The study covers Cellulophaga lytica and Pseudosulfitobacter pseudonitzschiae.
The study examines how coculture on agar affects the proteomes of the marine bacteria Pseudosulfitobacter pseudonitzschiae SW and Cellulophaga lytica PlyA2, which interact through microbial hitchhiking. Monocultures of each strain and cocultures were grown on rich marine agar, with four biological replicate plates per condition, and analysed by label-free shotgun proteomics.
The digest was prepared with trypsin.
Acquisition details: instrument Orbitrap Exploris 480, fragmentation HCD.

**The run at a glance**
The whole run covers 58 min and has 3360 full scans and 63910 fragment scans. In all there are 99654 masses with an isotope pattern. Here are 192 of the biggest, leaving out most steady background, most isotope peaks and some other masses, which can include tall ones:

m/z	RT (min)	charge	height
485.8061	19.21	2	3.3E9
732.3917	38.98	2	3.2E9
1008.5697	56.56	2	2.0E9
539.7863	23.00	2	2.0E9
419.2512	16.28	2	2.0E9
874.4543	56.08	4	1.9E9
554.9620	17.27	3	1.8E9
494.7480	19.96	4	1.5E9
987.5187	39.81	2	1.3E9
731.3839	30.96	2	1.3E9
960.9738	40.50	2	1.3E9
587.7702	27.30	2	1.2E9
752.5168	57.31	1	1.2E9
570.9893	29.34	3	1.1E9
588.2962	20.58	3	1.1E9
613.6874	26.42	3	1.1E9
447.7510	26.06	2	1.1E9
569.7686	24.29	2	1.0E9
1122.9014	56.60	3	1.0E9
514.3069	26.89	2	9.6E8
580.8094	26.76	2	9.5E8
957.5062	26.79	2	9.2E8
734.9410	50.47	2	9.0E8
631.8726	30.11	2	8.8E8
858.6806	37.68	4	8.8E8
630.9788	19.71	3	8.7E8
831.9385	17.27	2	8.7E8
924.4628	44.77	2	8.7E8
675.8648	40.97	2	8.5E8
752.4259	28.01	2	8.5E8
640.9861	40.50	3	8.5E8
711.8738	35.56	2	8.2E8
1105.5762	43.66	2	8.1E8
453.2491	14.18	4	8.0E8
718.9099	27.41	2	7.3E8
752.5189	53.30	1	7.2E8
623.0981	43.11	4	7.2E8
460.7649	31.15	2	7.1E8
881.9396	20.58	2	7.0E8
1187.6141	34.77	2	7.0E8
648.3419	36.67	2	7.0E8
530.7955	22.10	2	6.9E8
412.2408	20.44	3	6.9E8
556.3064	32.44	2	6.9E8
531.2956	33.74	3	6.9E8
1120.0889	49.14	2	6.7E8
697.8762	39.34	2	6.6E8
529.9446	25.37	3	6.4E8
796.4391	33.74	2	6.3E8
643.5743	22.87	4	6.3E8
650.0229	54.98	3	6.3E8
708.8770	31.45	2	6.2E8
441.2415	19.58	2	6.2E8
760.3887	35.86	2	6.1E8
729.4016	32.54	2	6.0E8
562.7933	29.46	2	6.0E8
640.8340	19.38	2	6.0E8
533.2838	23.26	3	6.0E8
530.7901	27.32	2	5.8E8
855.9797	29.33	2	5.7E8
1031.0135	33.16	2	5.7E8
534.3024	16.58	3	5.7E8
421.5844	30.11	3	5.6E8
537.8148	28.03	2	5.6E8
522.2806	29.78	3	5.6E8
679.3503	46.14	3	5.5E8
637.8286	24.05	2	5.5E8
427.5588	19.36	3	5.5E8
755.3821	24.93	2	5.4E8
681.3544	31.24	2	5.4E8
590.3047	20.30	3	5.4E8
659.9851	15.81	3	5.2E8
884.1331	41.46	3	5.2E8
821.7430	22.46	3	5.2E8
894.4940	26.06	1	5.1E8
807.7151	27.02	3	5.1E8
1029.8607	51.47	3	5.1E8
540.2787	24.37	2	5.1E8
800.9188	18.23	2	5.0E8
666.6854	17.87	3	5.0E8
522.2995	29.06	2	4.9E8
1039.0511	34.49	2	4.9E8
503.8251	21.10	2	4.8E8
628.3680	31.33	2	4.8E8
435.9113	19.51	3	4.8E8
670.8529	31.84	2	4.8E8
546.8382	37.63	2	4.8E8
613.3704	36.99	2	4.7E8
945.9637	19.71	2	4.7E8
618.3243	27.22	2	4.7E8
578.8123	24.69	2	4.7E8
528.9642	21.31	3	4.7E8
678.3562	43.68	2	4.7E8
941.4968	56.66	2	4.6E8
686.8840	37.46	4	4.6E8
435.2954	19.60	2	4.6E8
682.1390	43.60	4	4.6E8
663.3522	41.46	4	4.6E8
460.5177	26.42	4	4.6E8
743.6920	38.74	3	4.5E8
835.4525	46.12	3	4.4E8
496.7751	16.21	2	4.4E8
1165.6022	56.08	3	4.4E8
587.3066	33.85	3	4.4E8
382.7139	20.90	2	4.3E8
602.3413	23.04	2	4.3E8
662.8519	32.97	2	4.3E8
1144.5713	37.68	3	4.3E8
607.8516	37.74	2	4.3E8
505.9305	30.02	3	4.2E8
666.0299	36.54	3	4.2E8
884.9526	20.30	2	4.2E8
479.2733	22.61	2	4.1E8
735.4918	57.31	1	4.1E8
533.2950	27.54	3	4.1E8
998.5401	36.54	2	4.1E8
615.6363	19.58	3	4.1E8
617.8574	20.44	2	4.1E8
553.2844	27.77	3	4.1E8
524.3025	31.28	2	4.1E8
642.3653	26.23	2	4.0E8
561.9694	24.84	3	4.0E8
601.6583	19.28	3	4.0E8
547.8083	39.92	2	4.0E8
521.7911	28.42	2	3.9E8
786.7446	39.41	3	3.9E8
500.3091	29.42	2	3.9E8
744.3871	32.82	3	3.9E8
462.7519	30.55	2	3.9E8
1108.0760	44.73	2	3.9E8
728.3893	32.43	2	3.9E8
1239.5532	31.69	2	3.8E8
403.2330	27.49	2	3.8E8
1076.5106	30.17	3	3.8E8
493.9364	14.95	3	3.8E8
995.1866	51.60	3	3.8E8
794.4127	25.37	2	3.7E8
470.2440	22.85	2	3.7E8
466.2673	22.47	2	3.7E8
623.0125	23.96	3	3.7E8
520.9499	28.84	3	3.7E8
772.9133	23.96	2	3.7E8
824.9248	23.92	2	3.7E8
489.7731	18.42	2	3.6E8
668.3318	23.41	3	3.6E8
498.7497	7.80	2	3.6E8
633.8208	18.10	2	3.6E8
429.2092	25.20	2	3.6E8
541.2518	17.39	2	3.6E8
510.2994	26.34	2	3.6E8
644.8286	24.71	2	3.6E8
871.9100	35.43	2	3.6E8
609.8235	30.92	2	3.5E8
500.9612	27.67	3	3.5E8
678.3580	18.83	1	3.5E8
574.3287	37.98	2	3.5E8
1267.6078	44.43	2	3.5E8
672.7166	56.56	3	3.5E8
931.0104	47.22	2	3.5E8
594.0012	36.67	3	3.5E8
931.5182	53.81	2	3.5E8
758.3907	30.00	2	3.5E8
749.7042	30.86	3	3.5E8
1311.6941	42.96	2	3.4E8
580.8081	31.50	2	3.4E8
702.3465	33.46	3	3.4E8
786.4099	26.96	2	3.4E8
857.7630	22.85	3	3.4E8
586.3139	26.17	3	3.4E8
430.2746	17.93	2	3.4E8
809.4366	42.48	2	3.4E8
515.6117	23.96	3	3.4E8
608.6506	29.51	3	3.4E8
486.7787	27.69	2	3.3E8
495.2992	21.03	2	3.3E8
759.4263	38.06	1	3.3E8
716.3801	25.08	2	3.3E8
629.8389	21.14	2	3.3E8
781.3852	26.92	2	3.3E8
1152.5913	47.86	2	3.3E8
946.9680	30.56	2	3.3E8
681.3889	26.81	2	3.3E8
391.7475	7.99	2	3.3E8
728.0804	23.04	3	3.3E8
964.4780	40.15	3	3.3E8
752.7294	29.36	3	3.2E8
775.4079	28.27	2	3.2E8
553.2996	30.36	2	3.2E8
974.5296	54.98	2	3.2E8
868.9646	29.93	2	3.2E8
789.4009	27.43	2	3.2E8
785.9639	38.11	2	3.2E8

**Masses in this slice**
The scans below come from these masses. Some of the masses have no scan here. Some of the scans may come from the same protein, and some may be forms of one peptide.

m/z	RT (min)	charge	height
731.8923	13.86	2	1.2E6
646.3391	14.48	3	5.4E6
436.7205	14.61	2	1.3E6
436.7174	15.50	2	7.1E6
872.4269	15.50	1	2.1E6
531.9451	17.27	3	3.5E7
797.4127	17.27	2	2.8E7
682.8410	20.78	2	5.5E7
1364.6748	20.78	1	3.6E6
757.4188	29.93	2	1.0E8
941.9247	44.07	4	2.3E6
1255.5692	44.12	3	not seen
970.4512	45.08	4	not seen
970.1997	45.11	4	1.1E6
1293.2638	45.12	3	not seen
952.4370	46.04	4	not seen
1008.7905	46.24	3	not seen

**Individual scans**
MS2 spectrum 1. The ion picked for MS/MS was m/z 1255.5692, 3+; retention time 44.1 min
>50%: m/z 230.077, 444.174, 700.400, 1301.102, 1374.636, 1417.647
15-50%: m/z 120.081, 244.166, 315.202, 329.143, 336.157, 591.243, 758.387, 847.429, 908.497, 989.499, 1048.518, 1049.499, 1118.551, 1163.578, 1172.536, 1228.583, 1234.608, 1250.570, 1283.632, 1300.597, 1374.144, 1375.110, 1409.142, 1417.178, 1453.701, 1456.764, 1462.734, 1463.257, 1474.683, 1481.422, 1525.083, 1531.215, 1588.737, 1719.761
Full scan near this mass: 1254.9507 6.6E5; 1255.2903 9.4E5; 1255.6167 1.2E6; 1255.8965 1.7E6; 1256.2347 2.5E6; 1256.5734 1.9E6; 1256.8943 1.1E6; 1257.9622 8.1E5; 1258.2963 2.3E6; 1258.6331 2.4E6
Peptide candidates:
#1 NDVDFNNLSFGSIYMDHMLVC[+71.0371]DYKNGAWEAPK | 90%
What each peak is: 120.081 -> imm(F); 230.077 -> b2; 244.166 -> y2; 315.202 -> y3; 329.143 -> b3; 444.174 -> b4; 591.243 -> b5; 758.387 -> y7; 1163.578 -> y10

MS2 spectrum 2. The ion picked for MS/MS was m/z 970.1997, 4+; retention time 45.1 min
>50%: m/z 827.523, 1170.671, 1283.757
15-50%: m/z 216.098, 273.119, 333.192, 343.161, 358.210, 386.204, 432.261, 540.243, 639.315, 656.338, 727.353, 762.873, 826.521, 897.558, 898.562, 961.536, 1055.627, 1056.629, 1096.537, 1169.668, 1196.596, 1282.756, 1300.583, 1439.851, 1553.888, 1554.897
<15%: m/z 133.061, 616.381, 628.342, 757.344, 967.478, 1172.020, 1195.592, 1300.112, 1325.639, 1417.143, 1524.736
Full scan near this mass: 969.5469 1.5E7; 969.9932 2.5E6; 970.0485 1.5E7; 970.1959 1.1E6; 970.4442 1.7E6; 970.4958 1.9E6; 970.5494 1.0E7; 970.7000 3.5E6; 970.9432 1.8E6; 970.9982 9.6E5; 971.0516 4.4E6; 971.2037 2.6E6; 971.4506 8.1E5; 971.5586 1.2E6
Peptide candidates:
#1 INDVDFNNLSFGSIYMDHMLVC[+71.0371]DYKNGAWEAPK | 60%
What each peak is: 343.161 -> b3; 1300.112 -> y22^2; 1300.583 -> b22^2; 1417.143 -> y24^2

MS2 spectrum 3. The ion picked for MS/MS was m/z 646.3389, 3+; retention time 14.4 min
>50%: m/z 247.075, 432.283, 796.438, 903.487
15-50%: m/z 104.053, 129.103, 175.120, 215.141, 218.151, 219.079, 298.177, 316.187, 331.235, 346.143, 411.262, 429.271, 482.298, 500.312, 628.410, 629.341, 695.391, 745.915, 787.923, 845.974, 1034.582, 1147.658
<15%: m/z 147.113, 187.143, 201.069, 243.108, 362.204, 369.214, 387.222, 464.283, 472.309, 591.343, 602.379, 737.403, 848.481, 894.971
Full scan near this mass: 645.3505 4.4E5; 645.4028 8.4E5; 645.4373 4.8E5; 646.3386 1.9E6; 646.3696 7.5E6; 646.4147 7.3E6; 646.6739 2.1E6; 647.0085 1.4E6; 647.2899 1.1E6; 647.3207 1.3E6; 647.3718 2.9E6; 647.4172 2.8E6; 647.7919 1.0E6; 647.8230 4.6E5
Peptide candidates:
#1 MDVTTNQISVEKTKNTK | 99%
What each peak is: 104.053 -> imm(M); 129.103 -> y1-18; 147.113 -> y1; 219.079 -> a2; 243.108 -> NQ internal; 247.075 -> b2; 346.143 -> b3; 362.204 -> y3; 591.343 -> y5; 695.391 -> y12^2; 737.403 -> y13-17^2; 745.915 -> y13^2; 787.923 -> y14-17^2; 796.438 -> y14^2; 845.974 -> y15^2; 848.481 -> y7; 894.971 -> y16-17^2; 903.487 -> y16^2; 1034.582 -> y9; 1147.658 -> y10

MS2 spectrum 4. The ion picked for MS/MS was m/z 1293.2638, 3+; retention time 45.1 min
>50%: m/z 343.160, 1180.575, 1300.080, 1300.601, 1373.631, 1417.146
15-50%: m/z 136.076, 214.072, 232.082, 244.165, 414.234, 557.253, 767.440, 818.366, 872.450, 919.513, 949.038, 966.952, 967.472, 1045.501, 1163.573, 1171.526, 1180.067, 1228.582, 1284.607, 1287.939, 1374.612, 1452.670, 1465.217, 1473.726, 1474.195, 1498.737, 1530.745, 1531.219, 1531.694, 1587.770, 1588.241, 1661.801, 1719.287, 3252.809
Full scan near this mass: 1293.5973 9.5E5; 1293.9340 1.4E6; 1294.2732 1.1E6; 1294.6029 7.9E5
Against scan 1, this peptide measures about 113.08 Da heavier. The peaks in common include scan 1's y2 and y10. Shifted by that mass: scan 1's b2 to 343.160 (b3 here), b4 to 557.253 (b5 here).
Peptide candidates:
#1 INDVDFNNLSFGSIYMDHMLVC[+71.0371]DYKNGAWEAPK | 90%
What each peak is: 136.076 -> imm(Y); 244.165 -> y2; 343.160 -> b3; 557.253 -> b5; 818.366 -> b7; 966.952 -> y16^2; 1045.501 -> b9; 1163.573 -> y10; 1171.526 -> y19^2; 1300.080 -> y22^2; 1300.601 -> b22^2; 1373.631 -> y23^2; 1417.146 -> y24^2; 1452.670 -> y12

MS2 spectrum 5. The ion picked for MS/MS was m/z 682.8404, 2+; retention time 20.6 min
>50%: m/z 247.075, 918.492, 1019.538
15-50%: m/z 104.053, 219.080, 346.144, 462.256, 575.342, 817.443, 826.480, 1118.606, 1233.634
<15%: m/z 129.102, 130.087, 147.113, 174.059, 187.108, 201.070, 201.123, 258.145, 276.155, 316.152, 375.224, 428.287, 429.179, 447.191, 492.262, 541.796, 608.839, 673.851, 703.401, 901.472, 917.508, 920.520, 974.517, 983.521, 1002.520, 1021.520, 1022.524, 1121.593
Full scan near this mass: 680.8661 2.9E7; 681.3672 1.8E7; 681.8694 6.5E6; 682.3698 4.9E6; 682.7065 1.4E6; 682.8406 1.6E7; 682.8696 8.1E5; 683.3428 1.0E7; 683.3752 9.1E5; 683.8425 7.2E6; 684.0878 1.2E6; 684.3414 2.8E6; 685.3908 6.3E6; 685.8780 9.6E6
Relative to scan 3, this peptide measures about 572.33 Da lighter. Shared peaks include scan 3's b2, b3 and y1. Shifted by that mass: that scan's y7 to 276.155 (y2 here), y9 to 462.256 (y4 here), y10 to 575.342 (y5 here).
Peptide candidates:
#1 MDVTTNQISVEK | 99%
What each peak is: 104.053 -> imm(M); 129.102 -> y1-18; 130.087 -> y1-17; 147.113 -> y1; 187.108 -> SV internal; 201.123 -> VT internal; 219.080 -> a2; 247.075 -> b2; 258.145 -> y2-18; 276.155 -> y2; 316.152 -> DVT internal; 346.144 -> b3; 375.224 -> y3; 429.179 -> b4-18; 447.191 -> b4; 462.256 -> y4; 575.342 -> y5; 703.401 -> y6; 817.443 -> y7; 901.472 -> y8-17; 918.492 -> y8; 1002.520 -> y9-17; 1019.538 -> y9; 1118.606 -> y10; 1233.634 -> y11

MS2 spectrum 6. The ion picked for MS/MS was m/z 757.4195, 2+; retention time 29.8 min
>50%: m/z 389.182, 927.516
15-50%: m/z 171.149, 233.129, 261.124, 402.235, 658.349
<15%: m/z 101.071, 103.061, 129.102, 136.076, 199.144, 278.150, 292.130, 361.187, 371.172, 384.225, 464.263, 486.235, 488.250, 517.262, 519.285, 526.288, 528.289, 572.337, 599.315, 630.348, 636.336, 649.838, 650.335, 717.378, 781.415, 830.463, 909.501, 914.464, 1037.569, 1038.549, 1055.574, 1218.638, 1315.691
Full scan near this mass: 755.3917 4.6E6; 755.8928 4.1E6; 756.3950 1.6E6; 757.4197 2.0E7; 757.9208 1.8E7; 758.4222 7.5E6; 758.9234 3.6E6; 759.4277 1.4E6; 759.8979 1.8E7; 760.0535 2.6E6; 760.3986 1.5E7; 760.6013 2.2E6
Peptide candidates:
#1 VVPYQPISLDPSAK | 99%
What each peak is: 101.071 -> imm(Q); 129.102 -> y1-18; 136.076 -> imm(Y); 171.149 -> a2; 199.144 -> b2; 233.129 -> PY-28 internal; 261.124 -> PY internal; 292.130 -> YQ internal; 384.225 -> y4-18; 389.182 -> PYQ internal; 402.235 -> y4; 464.263 -> y9^2; 486.235 -> PYQP internal; 488.250 -> VPYQ internal; 517.262 -> y5; 519.285 -> y10-18^2; 526.288 -> PISLD internal; 528.289 -> y10^2; 599.315 -> PYQPI internal; 630.348 -> y6; 649.838 -> y12-17^2; 650.335 -> y12-17^2 M+1; 658.349 -> y12^2; 717.378 -> y7; 830.463 -> y8; 909.501 -> y9-18; 927.516 -> y9; 1037.569 -> y10-18; 1038.549 -> y10-17; 1055.574 -> y10; 1218.638 -> y11; 1315.691 -> y12

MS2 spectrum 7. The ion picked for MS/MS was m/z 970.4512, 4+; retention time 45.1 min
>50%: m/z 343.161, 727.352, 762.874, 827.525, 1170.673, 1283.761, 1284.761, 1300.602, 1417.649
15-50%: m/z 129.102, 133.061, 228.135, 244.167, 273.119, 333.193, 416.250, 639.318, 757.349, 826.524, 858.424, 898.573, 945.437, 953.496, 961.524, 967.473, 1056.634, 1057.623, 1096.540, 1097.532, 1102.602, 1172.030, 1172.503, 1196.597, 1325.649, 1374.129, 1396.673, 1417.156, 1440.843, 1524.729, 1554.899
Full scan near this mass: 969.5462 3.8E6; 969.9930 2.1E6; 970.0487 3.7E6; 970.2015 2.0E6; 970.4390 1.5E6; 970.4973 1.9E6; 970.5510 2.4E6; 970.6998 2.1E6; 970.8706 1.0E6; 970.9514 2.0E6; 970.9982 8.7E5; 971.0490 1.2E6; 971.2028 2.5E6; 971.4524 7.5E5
Against scan 4, this peptide measures about 1.01 Da heavier. The peaks in common include that scan's b3, b22^2 and y2. Shifted by that mass, divided by the ion's charge: that scan's y16^2 to 967.473, y19^2 to 1172.030, y23^2 to 1374.129, y24^2 to 1417.649.
Peptide candidates:
#1 INDVDFNNLSFGSIYMDHMLVC[+71.0371]DYKN[+0.9840]GAWEAPK | 55%
#2 INDVDFNNLSFGSIYMDHMLVC[+71.0371]DYKNGAWEAPK at M+1 | 5%
What each peak is (best match): 129.102 -> y1-18; 228.135 -> b2; 244.167 -> y2; 343.161 -> b3; 945.437 -> y24^3; 967.473 -> y16^2; 1172.030 -> y19^2; 1300.602 -> b22^2; 1374.129 -> y23^2; 1417.649 -> y24^2

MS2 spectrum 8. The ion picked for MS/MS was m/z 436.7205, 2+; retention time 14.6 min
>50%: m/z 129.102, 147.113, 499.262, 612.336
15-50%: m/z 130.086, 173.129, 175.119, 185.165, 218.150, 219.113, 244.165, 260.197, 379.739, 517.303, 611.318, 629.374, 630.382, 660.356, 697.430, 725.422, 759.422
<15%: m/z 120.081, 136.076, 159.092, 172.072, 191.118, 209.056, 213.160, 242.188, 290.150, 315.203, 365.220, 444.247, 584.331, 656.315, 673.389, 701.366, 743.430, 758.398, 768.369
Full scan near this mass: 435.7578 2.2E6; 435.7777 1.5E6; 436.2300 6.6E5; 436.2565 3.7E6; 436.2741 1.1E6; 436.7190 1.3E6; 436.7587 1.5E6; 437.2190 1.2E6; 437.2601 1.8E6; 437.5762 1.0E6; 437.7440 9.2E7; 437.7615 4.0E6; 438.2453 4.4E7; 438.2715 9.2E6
Peptide candidates:
#1 NGAWEAPK | 90%
What each peak is: 129.102 -> y1-18; 130.086 -> y1-17; 147.113 -> y1; 159.092 -> imm(W); 172.072 -> b2; 244.165 -> y2; 315.203 -> y3; 444.247 -> y4; 701.366 -> y6

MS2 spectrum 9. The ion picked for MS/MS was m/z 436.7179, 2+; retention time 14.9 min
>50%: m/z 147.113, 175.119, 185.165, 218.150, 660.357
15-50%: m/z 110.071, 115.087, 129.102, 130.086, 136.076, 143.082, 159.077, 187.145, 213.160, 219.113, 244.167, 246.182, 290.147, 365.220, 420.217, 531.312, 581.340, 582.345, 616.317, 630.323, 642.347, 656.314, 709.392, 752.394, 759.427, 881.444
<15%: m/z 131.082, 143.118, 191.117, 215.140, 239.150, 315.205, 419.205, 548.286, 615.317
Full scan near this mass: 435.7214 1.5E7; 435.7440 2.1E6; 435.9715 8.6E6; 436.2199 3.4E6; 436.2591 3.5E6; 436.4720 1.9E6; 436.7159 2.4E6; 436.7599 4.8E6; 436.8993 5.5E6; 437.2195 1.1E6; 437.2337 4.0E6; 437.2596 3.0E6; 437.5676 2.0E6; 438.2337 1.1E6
Same precursor as scan 8 and at about the same time. The peaks in common include scan 8's y1, y2 and y3.
Peptide candidates:
#1 NGAWEAPK | 90%
What each peak is: 129.102 -> y1-18; 130.086 -> y1-17; 147.113 -> y1; 244.167 -> y2; 315.205 -> y3; 630.323 -> y5

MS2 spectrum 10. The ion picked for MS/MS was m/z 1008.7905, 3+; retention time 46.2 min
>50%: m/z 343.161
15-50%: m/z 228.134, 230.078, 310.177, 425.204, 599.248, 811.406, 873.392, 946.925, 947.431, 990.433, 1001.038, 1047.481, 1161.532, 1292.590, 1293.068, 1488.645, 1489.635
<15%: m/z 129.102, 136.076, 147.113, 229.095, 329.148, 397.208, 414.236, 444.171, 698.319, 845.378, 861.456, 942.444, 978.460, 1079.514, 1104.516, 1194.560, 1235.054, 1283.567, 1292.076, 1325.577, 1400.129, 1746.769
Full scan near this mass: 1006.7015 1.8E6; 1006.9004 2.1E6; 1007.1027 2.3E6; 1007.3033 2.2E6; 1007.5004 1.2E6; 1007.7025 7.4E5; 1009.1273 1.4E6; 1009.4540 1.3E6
Against scan 4, this peptide measures about 853.42 Da lighter. The peaks in common include scan 4's b3. Moved by the same mass, divided by the ion's charge: scan 4's y12 to 599.248 (y4 here), y23^2 to 946.925 (y15^2 here), y24^2 to 990.433 (y16^2 here).
Peptide candidates:
#1 INDVDFNNLSFGSIYMDHMLVC[+71.0371]DYK | 90%
What each peak is: 129.102 -> y1-18; 136.076 -> imm(Y); 147.113 -> y1; 228.134 -> b2; 229.095 -> NN internal; 230.078 -> ND internal; 310.177 -> y2; 329.148 -> NDV internal; 343.161 -> b3; 425.204 -> y3; 444.171 -> NDVD internal; 599.248 -> y4; 698.319 -> y5; 811.406 -> y6; 873.392 -> y14^2; 942.444 -> y7; 946.925 -> y15^2; 947.431 -> y15^2 M+1; 990.433 -> y16^2; 1079.514 -> y8; 1283.567 -> y21-17^2; 1292.076 -> y21^2; 1325.577 -> y10; 1488.645 -> y11; 1489.635 -> y11 M+1

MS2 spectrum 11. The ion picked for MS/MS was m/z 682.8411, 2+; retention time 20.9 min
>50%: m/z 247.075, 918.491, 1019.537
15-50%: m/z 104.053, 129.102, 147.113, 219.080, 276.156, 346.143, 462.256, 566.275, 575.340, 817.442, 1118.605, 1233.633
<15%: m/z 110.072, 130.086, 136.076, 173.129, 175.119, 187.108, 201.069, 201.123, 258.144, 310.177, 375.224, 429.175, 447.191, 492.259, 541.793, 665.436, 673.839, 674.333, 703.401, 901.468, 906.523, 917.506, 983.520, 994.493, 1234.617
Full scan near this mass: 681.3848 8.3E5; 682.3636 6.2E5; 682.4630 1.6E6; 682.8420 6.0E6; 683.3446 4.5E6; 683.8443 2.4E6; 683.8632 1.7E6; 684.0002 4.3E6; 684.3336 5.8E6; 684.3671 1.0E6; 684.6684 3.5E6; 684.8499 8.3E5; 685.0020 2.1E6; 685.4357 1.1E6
The same precursor as scan 5 and at about the same time. Shared peaks include that scan's y4, y5, y6, y7, y8, y9, y10 and y11.
Peptide candidates:
#1 MDVTTNQISVEK | 99%
What each peak is: 104.053 -> imm(M); 129.102 -> y1-18; 130.086 -> y1-17; 147.113 -> y1; 173.129 -> VT-28 internal; 187.108 -> SV internal; 201.123 -> VT internal; 219.080 -> a2; 247.075 -> b2; 258.144 -> y2-18; 276.156 -> y2; 346.143 -> b3; 375.224 -> y3; 447.191 -> b4; 462.256 -> y4; 575.340 -> y5; 673.839 -> precursor-18^2; 674.333 -> precursor-17^2; 703.401 -> y6; 817.442 -> y7; 901.468 -> y8-17; 918.491 -> y8; 1019.537 -> y9; 1118.605 -> y10; 1233.633 -> y11

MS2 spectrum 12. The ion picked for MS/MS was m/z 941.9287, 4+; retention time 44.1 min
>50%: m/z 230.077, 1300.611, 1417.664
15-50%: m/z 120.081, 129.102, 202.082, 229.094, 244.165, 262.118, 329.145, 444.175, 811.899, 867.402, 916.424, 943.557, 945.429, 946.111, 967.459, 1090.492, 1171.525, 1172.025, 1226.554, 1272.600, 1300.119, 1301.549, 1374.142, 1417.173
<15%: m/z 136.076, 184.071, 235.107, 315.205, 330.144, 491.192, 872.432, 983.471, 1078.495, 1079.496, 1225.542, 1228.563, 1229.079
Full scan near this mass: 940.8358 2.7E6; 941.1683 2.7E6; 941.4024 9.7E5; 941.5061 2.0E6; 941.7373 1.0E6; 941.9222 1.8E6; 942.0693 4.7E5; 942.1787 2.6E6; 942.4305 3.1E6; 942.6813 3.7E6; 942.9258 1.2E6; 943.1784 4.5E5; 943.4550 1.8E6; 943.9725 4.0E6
The same neutral mass as scan 1, in a different charge state and at about the same time. Recurring here: that scan's b2, b3, b4, y2 and y3.
Peptide candidates:
#1 NDVDFNNLSFGSIYMDHMLVC[+71.0371]DYKNGAWEAPK | 90%
What each peak is: 120.081 -> imm(F); 129.102 -> y1-18; 136.076 -> imm(Y); 202.082 -> a2; 230.077 -> b2; 244.165 -> y2; 315.205 -> y3; 329.145 -> b3; 444.175 -> b4; 491.192 -> DFNN internal; 872.432 -> y8; 1171.525 -> y19^2; 1172.025 -> y19^2 M+1; 1300.119 -> y22^2; 1300.611 -> y22^2 M+1; 1301.549 -> b22^2

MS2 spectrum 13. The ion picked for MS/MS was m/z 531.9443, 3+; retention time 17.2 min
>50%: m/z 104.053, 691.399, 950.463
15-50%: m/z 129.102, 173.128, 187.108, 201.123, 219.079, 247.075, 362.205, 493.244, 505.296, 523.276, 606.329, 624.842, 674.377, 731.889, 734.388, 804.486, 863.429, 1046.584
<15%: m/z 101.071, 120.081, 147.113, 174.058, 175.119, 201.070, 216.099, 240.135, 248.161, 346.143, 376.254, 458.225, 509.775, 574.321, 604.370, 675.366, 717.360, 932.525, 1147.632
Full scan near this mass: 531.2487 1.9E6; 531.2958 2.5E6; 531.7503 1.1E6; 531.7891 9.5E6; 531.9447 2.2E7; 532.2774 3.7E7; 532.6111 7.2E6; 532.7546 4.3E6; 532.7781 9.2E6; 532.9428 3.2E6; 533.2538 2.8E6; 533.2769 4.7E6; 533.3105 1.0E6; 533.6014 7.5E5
Compared with scan 11, the neutral mass is about 229.14 Da heavier. The peaks in common include that scan's b2, b3 and y1. Shifted by that mass: that scan's y2 to 505.296 (y4 here), y3 to 604.370 (y5 here), y4 to 691.399 (y6 here), y5 to 804.486 (y7 here), y7 to 1046.584 (y9 here).
Peptide candidates:
#1 MDVTTNQISVEKTK | 99%
What each peak is: 101.071 -> imm(Q); 104.053 -> imm(M); 129.102 -> y1-18; 147.113 -> y1; 173.128 -> VT-28 internal; 187.108 -> SV internal; 201.123 -> VT internal; 216.099 -> TN internal; 219.079 -> a2; 247.075 -> b2; 248.161 -> y2; 346.143 -> b3; 376.254 -> y3; 505.296 -> y4; 574.321 -> y10^2; 604.370 -> y5; 624.842 -> y11^2; 674.377 -> y12^2; 691.399 -> y6; 731.889 -> y13^2; 804.486 -> y7; 1046.584 -> y9; 1147.632 -> y10

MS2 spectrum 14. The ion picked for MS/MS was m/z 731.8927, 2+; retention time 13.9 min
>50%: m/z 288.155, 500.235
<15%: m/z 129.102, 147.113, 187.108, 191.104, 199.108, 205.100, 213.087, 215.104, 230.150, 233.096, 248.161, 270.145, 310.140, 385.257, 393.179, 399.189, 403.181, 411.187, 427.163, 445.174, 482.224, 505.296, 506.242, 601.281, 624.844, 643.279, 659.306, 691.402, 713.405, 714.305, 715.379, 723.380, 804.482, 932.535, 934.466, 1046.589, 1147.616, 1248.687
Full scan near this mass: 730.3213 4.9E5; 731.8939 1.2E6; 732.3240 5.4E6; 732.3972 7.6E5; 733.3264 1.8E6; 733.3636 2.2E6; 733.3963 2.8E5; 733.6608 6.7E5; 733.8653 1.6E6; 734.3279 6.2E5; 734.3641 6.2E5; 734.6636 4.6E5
Against scan 13, the neutral mass is about 131.04 Da lighter. The peaks in common include that scan's y1, y2, y4, y6, y7, y9 and y11^2. Shifted by that mass: scan 13's b3 to 215.104 (b2 here).
Peptide candidates:
#1 DVTTNQISVEKTK | 99%
What each peak is: 129.102 -> y1-18; 147.113 -> y1; 187.108 -> a2; 215.104 -> b2; 230.150 -> y2-18; 248.161 -> y2; 288.155 -> a3; 399.189 -> b4-18; 505.296 -> y4; 624.844 -> y11^2; 659.306 -> b6; 691.402 -> y6; 723.380 -> precursor-17^2; 804.482 -> y7; 932.535 -> y8; 1046.589 -> y9; 1248.687 -> y11

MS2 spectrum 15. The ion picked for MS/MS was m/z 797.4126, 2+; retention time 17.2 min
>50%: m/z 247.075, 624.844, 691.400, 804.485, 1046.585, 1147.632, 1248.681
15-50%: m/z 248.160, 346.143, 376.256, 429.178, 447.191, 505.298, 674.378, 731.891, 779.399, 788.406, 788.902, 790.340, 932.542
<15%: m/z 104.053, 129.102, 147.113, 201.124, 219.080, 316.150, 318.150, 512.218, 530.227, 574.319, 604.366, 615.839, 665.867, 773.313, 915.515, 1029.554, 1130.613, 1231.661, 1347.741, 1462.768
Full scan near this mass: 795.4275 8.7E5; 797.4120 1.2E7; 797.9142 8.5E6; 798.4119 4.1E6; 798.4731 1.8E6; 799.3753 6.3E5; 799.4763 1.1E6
The same neutral mass as scan 13, at another charge and at about the same time. The peaks in common include that scan's y6, y7, y9, y10, y10^2, y11^2, y12^2 and y13^2.
Peptide candidates:
#1 MDVTTNQISVEKTK | 99%
What each peak is: 104.053 -> imm(M); 129.102 -> y1-18; 147.113 -> y1; 201.124 -> VT internal; 219.080 -> a2; 247.075 -> b2; 248.160 -> y2; 316.150 -> DVT internal; 318.150 -> a3; 346.143 -> b3; 376.256 -> y3; 429.178 -> b4-18; 447.191 -> b4; 505.298 -> y4; 530.227 -> b5-18; 574.319 -> y10^2; 604.366 -> y5; 615.839 -> y11-18^2; 624.844 -> y11^2; 665.867 -> y12-17^2; 674.378 -> y12^2; 691.400 -> y6; 731.891 -> y13^2; 773.313 -> b7-17; 788.406 -> precursor-18^2; 788.902 -> precursor-17^2; 790.340 -> b7; 804.485 -> y7; 915.515 -> y8-17; 932.542 -> y8; 1029.554 -> y9-17; 1046.585 -> y9; 1130.613 -> y10-17; 1147.632 -> y10; 1231.661 -> y11-17; 1248.681 -> y11; 1347.741 -> y12; 1462.768 -> y13

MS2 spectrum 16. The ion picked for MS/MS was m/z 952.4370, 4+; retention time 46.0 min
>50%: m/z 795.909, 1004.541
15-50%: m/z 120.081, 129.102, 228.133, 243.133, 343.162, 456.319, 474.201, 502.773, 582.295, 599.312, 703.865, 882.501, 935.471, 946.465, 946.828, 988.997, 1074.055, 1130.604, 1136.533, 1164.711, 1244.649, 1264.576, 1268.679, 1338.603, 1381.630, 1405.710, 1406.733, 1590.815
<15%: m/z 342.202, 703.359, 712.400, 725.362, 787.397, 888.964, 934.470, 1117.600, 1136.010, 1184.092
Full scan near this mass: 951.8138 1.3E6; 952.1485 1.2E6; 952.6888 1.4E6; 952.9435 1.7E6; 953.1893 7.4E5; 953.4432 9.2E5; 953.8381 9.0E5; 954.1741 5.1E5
Against scan 4, this peptide measures about 71.05 Da lighter. Shared peaks include scan 4's b3. Shifted by that mass, divided by the ion's charge: scan 4's y12 to 1381.630, y19^2 to 1136.010, y22^2 to 1264.576.
Peptide candidates:
#1 INDVDFNNLSFGSIYMDHMLVCDYKNGAWEAPK | 60%
What each peak is: 120.081 -> imm(F); 129.102 -> y1-18; 228.133 -> b2; 343.162 -> b3; 582.295 -> y10^2; 1136.010 -> y19^2; 1264.576 -> y22^2; 1381.630 -> y12

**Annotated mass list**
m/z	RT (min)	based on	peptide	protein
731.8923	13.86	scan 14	DVTTNQISVEKTK	Branched-chain-amino-acid aminotransferase (F0RHR3)
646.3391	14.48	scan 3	MDVTTNQISVEKTKNTK	Branched-chain-amino-acid aminotransferase (F0RHR3)
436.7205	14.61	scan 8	NGAWEAPK	Branched-chain-amino-acid aminotransferase (F0RHR3)
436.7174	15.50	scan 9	NGAWEAPK	Branched-chain-amino-acid aminotransferase (F0RHR3)
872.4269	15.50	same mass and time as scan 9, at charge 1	NGAWEAPK	Branched-chain-amino-acid aminotransferase (F0RHR3)
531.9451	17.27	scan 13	MDVTTNQISVEKTK	Branched-chain-amino-acid aminotransferase (F0RHR3)
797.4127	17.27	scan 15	MDVTTNQISVEKTK	Branched-chain-amino-acid aminotransferase (F0RHR3)
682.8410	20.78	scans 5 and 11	MDVTTNQISVEK	Branched-chain-amino-acid aminotransferase (F0RHR3)
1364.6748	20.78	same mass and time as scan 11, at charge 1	MDVTTNQISVEK	Branched-chain-amino-acid aminotransferase (F0RHR3)
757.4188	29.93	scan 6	VVPYQPISLDPSAK	Branched-chain-amino-acid aminotransferase (F0RHR3)
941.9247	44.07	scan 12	NDVDFNNLSFGSIYMDHMLVC[+71.0371]DYKNGAWEAPK	Branched-chain-amino-acid aminotransferase (F0RHR3)
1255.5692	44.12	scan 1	NDVDFNNLSFGSIYMDHMLVC[+71.0371]DYKNGAWEAPK	Branched-chain-amino-acid aminotransferase (F0RHR3)
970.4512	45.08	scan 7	INDVDFNNLSFGSIYMDHMLVC[+71.0371]DYKN[+0.9840]GAWEAPK (uncertain)	Branched-chain-amino-acid aminotransferase (F0RHR3), if the peptide is right
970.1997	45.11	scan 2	INDVDFNNLSFGSIYMDHMLVC[+71.0371]DYKNGAWEAPK (uncertain)	Branched-chain-amino-acid aminotransferase (F0RHR3), if the peptide is right
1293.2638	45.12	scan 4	INDVDFNNLSFGSIYMDHMLVC[+71.0371]DYKNGAWEAPK	Branched-chain-amino-acid aminotransferase (F0RHR3)
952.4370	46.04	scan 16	INDVDFNNLSFGSIYMDHMLVCDYKNGAWEAPK (uncertain)	Branched-chain-amino-acid aminotransferase (F0RHR3), if the peptide is right
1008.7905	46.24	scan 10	INDVDFNNLSFGSIYMDHMLVC[+71.0371]DYK	Branched-chain-amino-acid aminotransferase (F0RHR3)

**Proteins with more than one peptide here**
- Scans 1, 3, 4, 5, 6, 8, 9, 10, 11, 12, 13, 14 and 15: 9 peptides of Branched-chain-amino-acid aminotransferase (Celly_0337, F0RHR3). These scans cover residues 1-64 of its 356 residues. Scans 2, 7 and 16 may belong here too.